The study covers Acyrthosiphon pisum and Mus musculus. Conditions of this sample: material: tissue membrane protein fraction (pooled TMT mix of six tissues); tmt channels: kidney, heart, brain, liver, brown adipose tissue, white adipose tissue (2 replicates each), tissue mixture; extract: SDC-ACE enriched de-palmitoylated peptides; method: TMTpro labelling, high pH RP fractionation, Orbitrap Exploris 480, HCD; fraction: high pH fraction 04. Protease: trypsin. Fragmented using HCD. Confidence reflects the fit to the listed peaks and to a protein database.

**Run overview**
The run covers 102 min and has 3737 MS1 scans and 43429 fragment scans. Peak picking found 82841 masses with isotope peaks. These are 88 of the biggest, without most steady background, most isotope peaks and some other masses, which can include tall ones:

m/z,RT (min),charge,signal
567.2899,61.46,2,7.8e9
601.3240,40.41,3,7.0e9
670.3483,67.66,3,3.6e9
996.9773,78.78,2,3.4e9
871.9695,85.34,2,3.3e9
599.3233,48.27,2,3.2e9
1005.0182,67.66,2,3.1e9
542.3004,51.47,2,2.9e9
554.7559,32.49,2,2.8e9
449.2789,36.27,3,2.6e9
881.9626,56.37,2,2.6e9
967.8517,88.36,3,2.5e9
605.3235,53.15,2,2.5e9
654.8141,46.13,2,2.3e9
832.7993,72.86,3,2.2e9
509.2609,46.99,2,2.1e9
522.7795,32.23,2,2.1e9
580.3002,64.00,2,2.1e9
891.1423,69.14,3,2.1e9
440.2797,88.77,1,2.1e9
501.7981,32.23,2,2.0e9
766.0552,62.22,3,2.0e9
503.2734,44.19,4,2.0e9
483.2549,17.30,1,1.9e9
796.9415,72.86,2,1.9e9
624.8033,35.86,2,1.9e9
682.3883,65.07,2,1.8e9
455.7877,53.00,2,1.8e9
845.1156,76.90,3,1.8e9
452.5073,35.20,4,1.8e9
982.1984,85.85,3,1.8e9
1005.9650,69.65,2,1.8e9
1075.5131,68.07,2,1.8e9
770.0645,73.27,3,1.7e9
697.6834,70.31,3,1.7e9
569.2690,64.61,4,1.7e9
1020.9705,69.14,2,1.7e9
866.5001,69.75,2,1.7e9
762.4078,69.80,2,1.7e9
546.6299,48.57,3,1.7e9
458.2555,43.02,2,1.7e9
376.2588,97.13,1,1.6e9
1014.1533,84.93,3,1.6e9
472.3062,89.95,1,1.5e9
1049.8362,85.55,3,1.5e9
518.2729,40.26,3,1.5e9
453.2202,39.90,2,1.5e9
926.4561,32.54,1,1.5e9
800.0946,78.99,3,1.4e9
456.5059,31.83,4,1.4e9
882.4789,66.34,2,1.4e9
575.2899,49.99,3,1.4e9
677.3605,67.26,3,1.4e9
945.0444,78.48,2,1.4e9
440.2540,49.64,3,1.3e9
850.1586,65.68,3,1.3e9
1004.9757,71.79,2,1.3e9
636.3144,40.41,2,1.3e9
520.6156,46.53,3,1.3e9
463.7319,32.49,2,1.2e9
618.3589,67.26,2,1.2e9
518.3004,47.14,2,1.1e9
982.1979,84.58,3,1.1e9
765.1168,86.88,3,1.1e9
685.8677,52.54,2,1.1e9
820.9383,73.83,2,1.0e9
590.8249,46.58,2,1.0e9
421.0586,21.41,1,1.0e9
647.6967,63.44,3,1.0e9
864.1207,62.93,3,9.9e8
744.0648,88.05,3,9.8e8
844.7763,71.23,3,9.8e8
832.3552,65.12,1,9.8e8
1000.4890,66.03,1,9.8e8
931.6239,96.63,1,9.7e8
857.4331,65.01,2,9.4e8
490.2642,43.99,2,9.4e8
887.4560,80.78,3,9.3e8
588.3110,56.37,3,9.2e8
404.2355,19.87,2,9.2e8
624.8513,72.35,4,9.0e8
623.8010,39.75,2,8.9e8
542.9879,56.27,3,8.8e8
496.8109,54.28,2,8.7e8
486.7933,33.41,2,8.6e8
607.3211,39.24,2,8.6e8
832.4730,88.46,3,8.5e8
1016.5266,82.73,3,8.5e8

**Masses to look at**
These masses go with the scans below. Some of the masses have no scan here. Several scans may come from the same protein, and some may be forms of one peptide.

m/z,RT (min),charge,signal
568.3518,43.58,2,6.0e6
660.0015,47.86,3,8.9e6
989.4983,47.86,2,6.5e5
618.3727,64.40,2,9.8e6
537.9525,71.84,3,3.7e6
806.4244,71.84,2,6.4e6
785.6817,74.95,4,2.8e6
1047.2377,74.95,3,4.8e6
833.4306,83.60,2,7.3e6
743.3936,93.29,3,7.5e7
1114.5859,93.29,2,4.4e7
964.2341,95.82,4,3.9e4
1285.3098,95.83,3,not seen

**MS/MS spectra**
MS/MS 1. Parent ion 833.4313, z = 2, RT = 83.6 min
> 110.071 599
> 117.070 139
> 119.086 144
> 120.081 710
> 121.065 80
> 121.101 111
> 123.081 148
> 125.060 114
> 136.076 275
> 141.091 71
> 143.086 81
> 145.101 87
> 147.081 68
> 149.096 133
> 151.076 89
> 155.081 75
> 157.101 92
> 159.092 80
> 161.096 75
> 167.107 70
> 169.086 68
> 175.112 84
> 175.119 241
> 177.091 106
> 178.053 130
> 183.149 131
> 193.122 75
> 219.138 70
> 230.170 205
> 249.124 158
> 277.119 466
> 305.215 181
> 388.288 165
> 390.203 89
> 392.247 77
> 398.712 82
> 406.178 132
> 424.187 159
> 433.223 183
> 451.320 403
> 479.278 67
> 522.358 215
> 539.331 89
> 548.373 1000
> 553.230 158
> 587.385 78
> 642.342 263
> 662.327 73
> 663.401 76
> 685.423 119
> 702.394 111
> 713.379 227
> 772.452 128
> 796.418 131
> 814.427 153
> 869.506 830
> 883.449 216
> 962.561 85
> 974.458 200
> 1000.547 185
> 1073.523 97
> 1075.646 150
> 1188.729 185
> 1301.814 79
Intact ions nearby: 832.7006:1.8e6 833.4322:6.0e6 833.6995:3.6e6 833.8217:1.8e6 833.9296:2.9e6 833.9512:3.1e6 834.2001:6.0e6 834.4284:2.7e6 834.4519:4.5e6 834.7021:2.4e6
Peak annotations: immonium F = 120.081, immonium Y = 136.076, a(2) = 249.124, b(2) = 277.119, intact tag = 305.215, FEI internal = 390.203, b(3)-H2O = 406.178, b(3) = 424.187, y(1) = 451.320, y(2) = 522.358, b(4) = 553.230, y(3) = 685.423, y(4) = 772.452, y(5) = 869.506, y(6) = 1000.547
Best match: EFFEIMPSYAK(tmtpro), probability 99%
Protein: Propionyl-CoA carboxylase beta chain, mitochondrial (Pccb, Q99MN9)

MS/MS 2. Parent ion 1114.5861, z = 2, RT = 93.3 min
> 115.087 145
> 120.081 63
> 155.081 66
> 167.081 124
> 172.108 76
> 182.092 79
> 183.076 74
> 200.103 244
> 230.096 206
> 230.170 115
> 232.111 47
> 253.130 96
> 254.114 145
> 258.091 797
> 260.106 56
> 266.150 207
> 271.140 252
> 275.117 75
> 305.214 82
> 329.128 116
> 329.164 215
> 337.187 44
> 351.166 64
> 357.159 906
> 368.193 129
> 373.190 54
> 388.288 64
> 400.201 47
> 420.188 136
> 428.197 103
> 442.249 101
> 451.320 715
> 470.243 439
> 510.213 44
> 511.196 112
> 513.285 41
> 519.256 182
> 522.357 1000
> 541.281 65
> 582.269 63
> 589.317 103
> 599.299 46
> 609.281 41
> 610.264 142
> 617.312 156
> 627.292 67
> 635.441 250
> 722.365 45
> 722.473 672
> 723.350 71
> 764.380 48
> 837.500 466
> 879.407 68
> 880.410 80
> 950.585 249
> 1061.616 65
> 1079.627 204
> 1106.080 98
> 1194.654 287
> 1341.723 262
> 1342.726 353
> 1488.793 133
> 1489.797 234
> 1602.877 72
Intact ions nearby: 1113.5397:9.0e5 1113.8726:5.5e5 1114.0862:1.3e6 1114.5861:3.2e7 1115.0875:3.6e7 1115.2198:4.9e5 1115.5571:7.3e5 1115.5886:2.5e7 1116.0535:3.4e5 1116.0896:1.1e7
Peak annotations: immonium F = 120.081, a(2) = 172.108, b(2)-H2O = 182.092, b(2)-NH3 = 183.076, b(2) = 200.103, PC(cam)-CO internal = 230.096, C(cam)V-CO internal = 232.111, b(3)-H2O = 253.130, b(3)-NH3 = 254.114, PC(cam) internal = 258.091, C(cam)V internal = 260.106, b(3) = 271.140, intact tag = 305.214, APC(cam) internal = 329.128, b(4)-NH3 = 351.166, PC(cam)V internal = 357.159, b(4) = 368.193, C(cam)VL internal = 373.190, APC(cam)V internal = 428.197, y(1) = 451.320, PC(cam)VL internal = 470.243, b(5)-H2O = 510.213, b(5)-NH3 = 511.196, y(2) = 522.357, y(8)-NH3²⁺ = 589.317, a(6) = 599.299, b(6)-H2O = 609.281, b(6)-NH3 = 610.264, PC(cam)VLF internal = 617.312, b(6) = 627.292, y(3) = 635.441, b(7)-H2O = 722.365, y(4) = 722.473, b(7)-NH3 = 723.350, PC(cam)VLFF internal = 764.380, y(5) = 837.500, y(6) = 950.585, y(7)-H2O = 1061.616, y(7) = 1079.627, p-NH3²⁺ = 1106.080, y(8) = 1194.654, y(9) = 1341.723, y(9) iso1 = 1342.726, y(10) = 1488.793, y(10) iso1 = 1489.797
Best match: QAAPC(cam)VLFFDELDSIAK(tmtpro), probability 99%
Protein: Transitional endoplasmic reticulum ATPase (Vcp, Q01853)

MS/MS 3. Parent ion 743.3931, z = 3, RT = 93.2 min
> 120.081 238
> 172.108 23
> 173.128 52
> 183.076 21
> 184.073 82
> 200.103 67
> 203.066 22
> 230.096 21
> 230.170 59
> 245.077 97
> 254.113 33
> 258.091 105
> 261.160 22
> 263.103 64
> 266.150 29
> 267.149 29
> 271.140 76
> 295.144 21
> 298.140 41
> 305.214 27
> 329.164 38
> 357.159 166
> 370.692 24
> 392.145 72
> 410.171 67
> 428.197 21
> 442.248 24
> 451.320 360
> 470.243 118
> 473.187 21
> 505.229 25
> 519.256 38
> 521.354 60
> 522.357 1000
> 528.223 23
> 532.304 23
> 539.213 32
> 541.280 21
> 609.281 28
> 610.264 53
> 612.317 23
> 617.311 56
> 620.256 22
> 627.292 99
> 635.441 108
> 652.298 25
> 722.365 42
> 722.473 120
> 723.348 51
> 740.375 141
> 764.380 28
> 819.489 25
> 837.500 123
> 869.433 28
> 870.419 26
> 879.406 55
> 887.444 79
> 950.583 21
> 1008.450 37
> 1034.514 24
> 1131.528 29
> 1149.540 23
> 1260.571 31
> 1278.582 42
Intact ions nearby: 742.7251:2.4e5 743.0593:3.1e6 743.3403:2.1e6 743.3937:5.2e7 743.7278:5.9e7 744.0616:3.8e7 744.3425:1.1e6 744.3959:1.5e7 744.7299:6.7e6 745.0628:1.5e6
The same neutral mass as scan 2, in a different charge state and at about the same time. The peaks in common include scan 2's b(3), b(6), y(1), y(2), y(3), y(4), y(5) and y(6).
Peak annotations: immonium F = 120.081, a(2) = 172.108, b(2)-NH3 = 183.076, b(2) = 200.103, DS internal = 203.066, PC(cam)-CO internal = 230.096, DE internal = 245.077, b(3)-NH3 = 254.113, PC(cam) internal = 258.091, LF internal = 261.160, FD internal = 263.103, FF-CO internal = 267.149, b(3) = 271.140, FF internal = 295.144, intact tag = 305.214, PC(cam)V internal = 357.159, FDE internal = 392.145, FFD internal = 410.171, APC(cam)V internal = 428.197, y(1) = 451.320, PC(cam)VL internal = 470.243, DELD internal = 473.187, FDEL internal = 505.229, y(2) = 522.357, b(5) = 528.223, FFDE internal = 539.213, b(6)-H2O = 609.281, b(6)-NH3 = 610.264, PC(cam)VLF internal = 617.311, b(6) = 627.292, y(3) = 635.441, b(7)-H2O = 722.365, y(4) = 722.473, b(7)-NH3 = 723.348, b(7) = 740.375, PC(cam)VLFF internal = 764.380, y(5)-H2O = 819.489, y(5) = 837.500, b(8)-H2O = 869.433, b(8)-NH3 = 870.419, b(8) = 887.444, y(6) = 950.583, b(9) = 1034.514, b(10)-H2O = 1131.528, b(10) = 1149.540, b(11)-H2O = 1260.571, b(11) = 1278.582
Best match: QAAPC(cam)VLFFDELDSIAK(tmtpro), probability 99%
Protein: Transitional endoplasmic reticulum ATPase (Vcp, Q01853)

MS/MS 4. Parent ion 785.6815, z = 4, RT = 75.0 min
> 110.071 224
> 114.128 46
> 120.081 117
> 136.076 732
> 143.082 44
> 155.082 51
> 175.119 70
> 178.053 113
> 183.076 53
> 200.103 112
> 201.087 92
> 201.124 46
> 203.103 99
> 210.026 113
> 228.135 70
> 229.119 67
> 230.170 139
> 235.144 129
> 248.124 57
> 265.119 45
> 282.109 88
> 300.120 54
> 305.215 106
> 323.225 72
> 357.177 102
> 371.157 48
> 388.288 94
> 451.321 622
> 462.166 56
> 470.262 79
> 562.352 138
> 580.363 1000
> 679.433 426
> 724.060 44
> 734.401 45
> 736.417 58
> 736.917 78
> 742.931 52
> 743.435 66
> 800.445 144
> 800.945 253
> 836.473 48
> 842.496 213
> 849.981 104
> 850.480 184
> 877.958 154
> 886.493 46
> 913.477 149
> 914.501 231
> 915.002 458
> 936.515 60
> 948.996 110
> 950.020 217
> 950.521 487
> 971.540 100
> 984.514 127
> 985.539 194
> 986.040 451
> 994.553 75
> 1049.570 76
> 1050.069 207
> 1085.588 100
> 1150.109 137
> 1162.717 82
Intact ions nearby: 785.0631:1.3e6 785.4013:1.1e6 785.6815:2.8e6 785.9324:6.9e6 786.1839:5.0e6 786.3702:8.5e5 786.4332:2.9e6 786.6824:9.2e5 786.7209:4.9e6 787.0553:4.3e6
Peak annotations: immonium H = 110.071, immonium F = 120.081, immonium Y = 136.076, AA internal = 143.082, EA-H2O internal = 183.076, AQ internal = 200.103, EA internal = 201.087, VE-CO internal = 201.124, b(3) = 228.135, VE internal = 229.119, intact tag = 305.215, b(4) = 357.177, y(1) = 451.321, b(5) = 470.262, y(2)-H2O = 562.352, y(2) = 580.363, y(3) = 679.433, b(11)²⁺ = 742.931, b(11)²⁺ iso1 = 743.435, b(12)²⁺ = 800.445, b(12)²⁺ iso1 = 800.945, y(4) = 842.496, b(13)²⁺ = 849.981, b(13)²⁺ iso1 = 850.480, b(14)²⁺ = 914.501, b(14)²⁺ iso1 = 915.002, b(15)²⁺ = 950.020, b(15)²⁺ iso1 = 950.521, y(5) = 971.540, b(16)²⁺ = 985.539, b(16)²⁺ iso1 = 986.040, b(17)²⁺ = 1049.570, b(8) = 1162.717
Best match: GAVEIIFK(tmtpro)GHQDVEAAQAEYVEK(tmtpro), probability 99%
Protein: Propionyl-CoA carboxylase beta chain, mitochondrial (Pccb, Q99MN9)

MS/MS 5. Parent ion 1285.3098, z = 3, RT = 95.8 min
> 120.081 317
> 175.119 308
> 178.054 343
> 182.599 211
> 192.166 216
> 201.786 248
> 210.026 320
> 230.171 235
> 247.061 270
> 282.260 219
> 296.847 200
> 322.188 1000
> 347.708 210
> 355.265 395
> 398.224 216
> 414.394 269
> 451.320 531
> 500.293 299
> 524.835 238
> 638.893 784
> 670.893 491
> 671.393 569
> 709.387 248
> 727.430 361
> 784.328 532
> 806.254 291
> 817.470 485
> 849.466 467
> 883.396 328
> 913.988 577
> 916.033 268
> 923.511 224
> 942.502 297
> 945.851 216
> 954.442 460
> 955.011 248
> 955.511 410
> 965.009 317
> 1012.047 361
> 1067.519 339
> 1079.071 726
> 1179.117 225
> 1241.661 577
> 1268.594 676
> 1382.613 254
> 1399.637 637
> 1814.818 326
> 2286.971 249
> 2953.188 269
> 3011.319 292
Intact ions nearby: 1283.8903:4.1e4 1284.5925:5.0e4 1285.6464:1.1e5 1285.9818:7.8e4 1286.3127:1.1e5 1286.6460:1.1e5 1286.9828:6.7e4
Peak annotations: immonium F = 120.081, y(1) = 175.119, y(2) = 322.188, b(3)²⁺ = 500.293, b(6)²⁺ = 670.893, b(6)²⁺ iso1 = 671.393, b(7)²⁺ = 727.430, y(6) = 784.328, b(9)²⁺ = 849.466, y(7) = 883.396, b(10)²⁺ = 913.988, y(8) = 954.442, b(11)-H2O²⁺ = 955.511, b(12)-H2O²⁺ = 1012.047, y(9) = 1067.519, y(11) = 1268.594, y(12)-NH3 = 1382.613, y(12) = 1399.637
Best match: (tmtpro)-K(tmtpro)M(ox)DLIDLEDETIDAEVMNSLAVTMDDFR, probability 90%
Protein: Transitional endoplasmic reticulum ATPase (Vcp, Q01853)

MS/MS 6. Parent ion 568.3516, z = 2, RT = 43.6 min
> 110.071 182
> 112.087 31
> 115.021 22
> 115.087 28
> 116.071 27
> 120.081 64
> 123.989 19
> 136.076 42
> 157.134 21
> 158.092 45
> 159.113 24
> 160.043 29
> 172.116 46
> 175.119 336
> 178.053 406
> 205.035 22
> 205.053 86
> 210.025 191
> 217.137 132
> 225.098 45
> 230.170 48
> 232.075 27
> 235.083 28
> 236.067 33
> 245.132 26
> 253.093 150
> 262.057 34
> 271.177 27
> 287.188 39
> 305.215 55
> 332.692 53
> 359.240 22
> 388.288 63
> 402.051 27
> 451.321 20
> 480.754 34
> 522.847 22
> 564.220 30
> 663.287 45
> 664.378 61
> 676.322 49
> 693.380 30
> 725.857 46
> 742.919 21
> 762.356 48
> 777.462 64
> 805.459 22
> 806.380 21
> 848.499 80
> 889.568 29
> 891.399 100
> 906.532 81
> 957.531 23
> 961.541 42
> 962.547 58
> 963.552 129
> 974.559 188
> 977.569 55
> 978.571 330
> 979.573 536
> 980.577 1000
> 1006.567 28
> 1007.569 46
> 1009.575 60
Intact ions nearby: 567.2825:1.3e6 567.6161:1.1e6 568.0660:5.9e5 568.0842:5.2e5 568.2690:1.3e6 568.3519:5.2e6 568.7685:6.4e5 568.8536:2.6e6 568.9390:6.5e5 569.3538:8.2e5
Peak annotations: immonium R-NH3 = 112.087, y(1)-NH3 = 158.092, y(1) = 175.119, b(2) = 232.075, y(2)-NH3 = 271.177, intact tag = 305.215, y(3) = 359.240, b(3) = 664.378, b(4) = 777.462, b(5) = 848.499
Best match: AC(cam)K(tmtpro)LAIR, probability 45%
Protein: Transitional endoplasmic reticulum ATPase (Vcp, Q01853), if the peptide is right

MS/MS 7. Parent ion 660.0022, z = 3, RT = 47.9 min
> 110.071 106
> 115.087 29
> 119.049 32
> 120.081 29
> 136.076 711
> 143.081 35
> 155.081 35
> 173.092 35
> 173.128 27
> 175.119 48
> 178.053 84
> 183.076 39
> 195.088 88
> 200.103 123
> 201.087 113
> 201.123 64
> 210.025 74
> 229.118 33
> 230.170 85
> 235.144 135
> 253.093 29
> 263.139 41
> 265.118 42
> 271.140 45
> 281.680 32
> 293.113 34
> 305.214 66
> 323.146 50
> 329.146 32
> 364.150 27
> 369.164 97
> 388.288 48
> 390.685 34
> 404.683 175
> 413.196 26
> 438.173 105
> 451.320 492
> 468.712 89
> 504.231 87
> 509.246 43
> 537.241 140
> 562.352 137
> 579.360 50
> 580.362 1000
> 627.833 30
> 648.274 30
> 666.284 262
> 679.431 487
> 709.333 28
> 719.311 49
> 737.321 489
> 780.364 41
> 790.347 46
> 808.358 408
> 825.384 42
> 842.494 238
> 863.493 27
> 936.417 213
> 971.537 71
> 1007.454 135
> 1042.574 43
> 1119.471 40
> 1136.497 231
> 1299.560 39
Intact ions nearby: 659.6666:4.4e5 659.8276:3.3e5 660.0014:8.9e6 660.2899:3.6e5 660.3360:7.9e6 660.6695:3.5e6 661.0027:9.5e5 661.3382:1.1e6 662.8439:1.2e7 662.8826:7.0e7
Relative to scan 4, the neutral mass is about 1161.71 Da lighter. Shared peaks include that scan's y(1), y(2), y(3), y(4) and y(5). Shifted by that mass, divided by the ion's charge: that scan's b(15)²⁺ to 369.164 (b(7)²⁺ here), b(16)²⁺ to 404.683 (b(8)²⁺ here), b(17)²⁺ to 468.712 (b(9)²⁺ here).
Peak annotations: immonium H = 110.071, AA-CO internal = 115.087, immonium Y = 136.076, AA internal = 143.081, EA-CO internal = 173.092, EA-H2O internal = 183.076, b(2) = 195.088, AQ internal = 200.103, EA internal = 201.087, VE-CO internal = 201.123, VE internal = 229.118, YV-CO internal = 235.144, YV internal = 263.139, EY-CO internal = 265.118, AAQ internal = 271.140, y(2)-H2O²⁺ = 281.680, EY internal = 293.113, intact tag = 305.214, b(3) = 323.146, QAE internal = 329.146, AEY internal = 364.150, b(7)²⁺ = 369.164, b(8)²⁺ = 404.683, b(4) = 438.173, y(1) = 451.320, b(9)²⁺ = 468.712, b(10)²⁺ = 504.231, a(5) = 509.246, b(5) = 537.241, y(2)-H2O = 562.352, y(2) = 580.362, b(6)-H2O = 648.274, b(6) = 666.284, y(3) = 679.431, b(7)-H2O = 719.311, b(7) = 737.321, a(8) = 780.364, b(8)-H2O = 790.347, b(8) = 808.358, y(4) = 842.494, b(9) = 936.417, y(5) = 971.537, b(10) = 1007.454, y(6) = 1042.574, b(11)-NH3 = 1119.471, b(11) = 1136.497, b(12) = 1299.560
Best match: GHQDVEAAQAEYVEK(tmtpro), probability 99%
Protein: Propionyl-CoA carboxylase beta chain, mitochondrial (Pccb, Q99MN9)

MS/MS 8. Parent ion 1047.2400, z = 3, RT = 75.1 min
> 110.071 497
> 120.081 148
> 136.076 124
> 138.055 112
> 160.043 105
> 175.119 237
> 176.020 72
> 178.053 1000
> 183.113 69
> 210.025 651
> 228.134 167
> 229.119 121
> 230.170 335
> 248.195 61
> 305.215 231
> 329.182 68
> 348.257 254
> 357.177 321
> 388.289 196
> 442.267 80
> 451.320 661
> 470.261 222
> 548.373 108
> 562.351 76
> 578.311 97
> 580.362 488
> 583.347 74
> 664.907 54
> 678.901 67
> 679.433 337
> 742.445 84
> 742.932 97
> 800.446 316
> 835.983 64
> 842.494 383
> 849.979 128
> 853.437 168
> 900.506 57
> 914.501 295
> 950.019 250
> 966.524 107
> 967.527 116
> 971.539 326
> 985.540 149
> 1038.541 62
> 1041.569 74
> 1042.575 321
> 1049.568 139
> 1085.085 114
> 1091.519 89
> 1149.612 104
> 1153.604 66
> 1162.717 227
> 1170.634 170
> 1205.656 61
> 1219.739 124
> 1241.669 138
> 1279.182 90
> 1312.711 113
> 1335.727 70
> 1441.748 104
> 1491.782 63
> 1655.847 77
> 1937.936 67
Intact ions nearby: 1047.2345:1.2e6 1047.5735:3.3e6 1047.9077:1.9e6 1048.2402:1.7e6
Same neutral mass as scan 4, at another charge and at about the same time. Recurring here: that scan's b(15)²⁺, b(16)²⁺, b(17)²⁺, y(1), y(2), y(3), y(4) and y(5).
Peak annotations: immonium H = 110.071, immonium F = 120.081, immonium Y = 136.076, b(3) = 228.134, VE internal = 229.119, intact tag = 305.215, a(4) = 329.182, b(4) = 357.177, a(5) = 442.267, y(1) = 451.320, b(5) = 470.261, y(2)-H2O = 562.351, y(2) = 580.362, b(6) = 583.347, b(10)²⁺ = 678.901, y(3) = 679.433, b(11)²⁺ = 742.932, b(12)²⁺ = 800.446, y(4) = 842.494, b(13)²⁺ = 849.979, b(14)²⁺ = 914.501, b(15)²⁺ = 950.019, y(5) = 971.539, b(16)²⁺ = 985.540, p-NH3³⁺ = 1041.569, y(6) = 1042.575, b(17)²⁺ = 1049.568, b(18)²⁺ = 1085.085, b(19)²⁺ = 1149.612, y(7)-NH3 = 1153.604, b(8) = 1162.717, y(7) = 1170.634, y(16)²⁺ = 1205.656, b(9) = 1219.739, y(8) = 1241.669, y(17)²⁺ = 1279.182, y(9) = 1312.711, y(18)²⁺ = 1335.727, y(10) = 1441.748, y(12) = 1655.847
Best match: GAVEIIFK(tmtpro)GHQDVEAAQAEYVEK(tmtpro), probability 99%
Protein: Propionyl-CoA carboxylase beta chain, mitochondrial (Pccb, Q99MN9)

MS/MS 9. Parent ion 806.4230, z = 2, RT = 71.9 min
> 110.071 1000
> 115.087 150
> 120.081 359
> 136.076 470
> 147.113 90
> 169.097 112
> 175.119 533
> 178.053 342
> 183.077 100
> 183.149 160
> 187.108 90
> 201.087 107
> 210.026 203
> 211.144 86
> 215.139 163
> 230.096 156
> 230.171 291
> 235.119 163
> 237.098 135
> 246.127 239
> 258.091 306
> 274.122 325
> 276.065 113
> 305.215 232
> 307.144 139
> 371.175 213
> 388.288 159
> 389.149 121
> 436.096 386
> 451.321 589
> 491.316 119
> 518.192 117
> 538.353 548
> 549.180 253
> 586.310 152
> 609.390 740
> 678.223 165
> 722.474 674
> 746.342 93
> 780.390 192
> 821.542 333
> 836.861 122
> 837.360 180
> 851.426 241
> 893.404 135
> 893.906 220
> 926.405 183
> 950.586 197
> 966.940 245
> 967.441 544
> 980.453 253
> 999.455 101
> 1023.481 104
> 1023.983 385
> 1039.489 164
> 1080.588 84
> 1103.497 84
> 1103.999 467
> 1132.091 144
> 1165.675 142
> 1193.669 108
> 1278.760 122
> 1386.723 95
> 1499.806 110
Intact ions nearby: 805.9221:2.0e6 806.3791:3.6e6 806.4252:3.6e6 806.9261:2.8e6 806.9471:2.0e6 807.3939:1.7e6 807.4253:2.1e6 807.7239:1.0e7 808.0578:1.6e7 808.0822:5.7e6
Peak annotations: a(2) = 246.127, b(2) = 274.122, intact tag = 305.215, C(cam)DL internal = 389.149, C(cam)C(cam)D internal = 436.096, y(1) = 451.321, C(cam)DLE internal = 518.192, y(2) = 538.353, b(4) = 549.180, y(3) = 609.390, y(4) = 722.474, y(5) = 821.542, y(6) = 950.586
Best match: IC(cam)C(cam)DLEVLASK(tmtpro), probability 99%
Protein: Propionyl-CoA carboxylase beta chain, mitochondrial (Pccb, Q99MN9)

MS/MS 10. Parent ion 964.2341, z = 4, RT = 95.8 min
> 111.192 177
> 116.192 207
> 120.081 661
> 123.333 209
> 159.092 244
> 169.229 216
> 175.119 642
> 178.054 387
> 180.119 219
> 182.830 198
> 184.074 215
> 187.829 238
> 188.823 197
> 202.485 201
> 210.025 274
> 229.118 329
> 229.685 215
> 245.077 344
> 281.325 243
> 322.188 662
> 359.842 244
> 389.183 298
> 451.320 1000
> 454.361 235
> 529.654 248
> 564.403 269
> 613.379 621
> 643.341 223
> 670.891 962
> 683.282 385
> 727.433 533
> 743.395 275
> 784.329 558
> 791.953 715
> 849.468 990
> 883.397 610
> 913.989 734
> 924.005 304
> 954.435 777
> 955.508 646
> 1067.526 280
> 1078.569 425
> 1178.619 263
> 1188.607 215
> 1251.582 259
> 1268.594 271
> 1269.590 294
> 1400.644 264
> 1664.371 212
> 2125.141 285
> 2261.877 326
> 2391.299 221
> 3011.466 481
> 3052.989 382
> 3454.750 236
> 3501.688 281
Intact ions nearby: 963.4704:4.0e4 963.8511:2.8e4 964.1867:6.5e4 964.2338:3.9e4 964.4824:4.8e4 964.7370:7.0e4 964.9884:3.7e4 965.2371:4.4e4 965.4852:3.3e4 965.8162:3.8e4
The same neutral mass as scan 5, at another charge and at about the same time. Shared peaks include scan 5's b(10)²⁺, y(1), y(2), y(6), y(7), y(8), y(9) and y(11).
Peak annotations: immonium F = 120.081, y(1) = 175.119, DL internal = 229.118, ED internal = 245.077, y(2) = 322.188, b(5)²⁺ = 613.379, b(6)²⁺ = 670.891, y(5) = 683.282, b(7)²⁺ = 727.433, y(6) = 784.329, b(8)²⁺ = 791.953, b(9)²⁺ = 849.468, y(7) = 883.397, b(10)²⁺ = 913.989, y(8) = 954.435, b(11)-H2O²⁺ = 955.508, y(9) = 1067.526, b(13)²⁺ = 1078.569, b(15)²⁺ = 1178.619, y(11) = 1268.594, y(11) iso1 = 1269.590
Best match: (tmtpro)-K(tmtpro)M(ox)DLIDLEDETIDAEVMNSLAVTMDDFR, probability 99%
Protein: Transitional endoplasmic reticulum ATPase (Vcp, Q01853)

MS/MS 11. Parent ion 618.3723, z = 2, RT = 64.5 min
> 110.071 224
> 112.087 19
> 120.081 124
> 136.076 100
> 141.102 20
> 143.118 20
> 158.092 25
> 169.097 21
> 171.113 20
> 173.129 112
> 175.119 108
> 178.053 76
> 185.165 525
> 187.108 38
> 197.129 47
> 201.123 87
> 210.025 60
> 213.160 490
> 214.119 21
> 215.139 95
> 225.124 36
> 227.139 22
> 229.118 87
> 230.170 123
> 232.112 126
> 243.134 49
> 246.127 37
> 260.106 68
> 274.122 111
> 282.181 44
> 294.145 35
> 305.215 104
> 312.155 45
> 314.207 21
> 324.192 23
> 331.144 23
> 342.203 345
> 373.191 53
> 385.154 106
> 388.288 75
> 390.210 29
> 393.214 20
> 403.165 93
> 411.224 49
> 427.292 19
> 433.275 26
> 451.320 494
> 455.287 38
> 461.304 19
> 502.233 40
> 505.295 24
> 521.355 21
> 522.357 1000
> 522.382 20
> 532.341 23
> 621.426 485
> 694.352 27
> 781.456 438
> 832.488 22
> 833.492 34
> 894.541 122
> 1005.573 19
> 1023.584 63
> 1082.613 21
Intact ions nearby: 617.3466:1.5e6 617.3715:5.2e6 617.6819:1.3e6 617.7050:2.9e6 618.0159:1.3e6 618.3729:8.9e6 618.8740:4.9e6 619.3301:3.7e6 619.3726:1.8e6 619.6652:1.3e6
Peak annotations: VA-CO internal = 143.118, VA internal = 171.113, a(2) = 185.165, VE-CO internal = 201.123, b(2) = 213.160, EL-CO internal = 215.139, EL-H2O internal = 225.124, VE internal = 229.118, C(cam)V-CO internal = 232.112, EL internal = 243.134, LC(cam)-CO internal = 246.127, C(cam)V internal = 260.106, LC(cam) internal = 274.122, intact tag = 305.215, a(3) = 314.207, b(3)-H2O = 324.192, C(cam)VA internal = 331.144, b(3) = 342.203, LC(cam)V internal = 373.191, ELC(cam)-H2O internal = 385.154, ELC(cam) internal = 403.165, a(4) = 427.292, y(1) = 451.320, b(4) = 455.287, VELC(cam) internal = 502.233, y(2) = 522.357, y(3) = 621.426, y(4) = 781.456, y(5) = 894.541, y(6)-H2O = 1005.573, y(6) = 1023.584
Best match: LVELC(cam)VAK(tmtpro), probability 99%
Protein: Ubiquitin carboxyl-terminal hydrolase 9X (Usp9x, P70398) (or a close relative)

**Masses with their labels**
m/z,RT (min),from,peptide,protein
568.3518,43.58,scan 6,AC(cam)K(tmtpro)LAIR (only a guess),"Vcp, if the peptide is right"
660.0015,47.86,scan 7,GHQDVEAAQAEYVEK(tmtpro),Pccb
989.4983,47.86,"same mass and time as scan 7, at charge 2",GHQDVEAAQAEYVEK(tmtpro),Pccb
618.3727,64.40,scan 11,LVELC(cam)VAK(tmtpro),Usp9x (or a close relative)
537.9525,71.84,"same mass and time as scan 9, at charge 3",IC(cam)C(cam)DLEVLASK(tmtpro),Pccb
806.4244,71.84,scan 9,IC(cam)C(cam)DLEVLASK(tmtpro),Pccb
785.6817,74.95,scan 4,GAVEIIFK(tmtpro)GHQDVEAAQAEYVEK(tmtpro),Pccb
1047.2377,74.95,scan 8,GAVEIIFK(tmtpro)GHQDVEAAQAEYVEK(tmtpro),Pccb
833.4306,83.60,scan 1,EFFEIMPSYAK(tmtpro),Pccb
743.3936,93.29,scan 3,QAAPC(cam)VLFFDELDSIAK(tmtpro),Vcp
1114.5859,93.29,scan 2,QAAPC(cam)VLFFDELDSIAK(tmtpro),Vcp
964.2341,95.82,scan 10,(tmtpro)-K(tmtpro)M(ox)DLIDLEDETIDAEVMNSLAVTMDDFR,Vcp
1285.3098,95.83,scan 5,(tmtpro)-K(tmtpro)M(ox)DLIDLEDETIDAEVMNSLAVTMDDFR,Vcp

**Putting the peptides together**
- Scans 1, 4, 7, 8 and 9: 4 peptides of Propionyl-CoA carboxylase beta chain, mitochondrial (Pccb, Q99MN9). These scans cover residues 330-340, 469-491 and 517-527 of its 541 residues.
- Scans 2, 3, 5 and 10: 2 peptides of Transitional endoplasmic reticulum ATPase (Vcp, Q01853). These scans cover residues 426-453 and 568-584 of its 806 residues. Scan 6 may belong here too.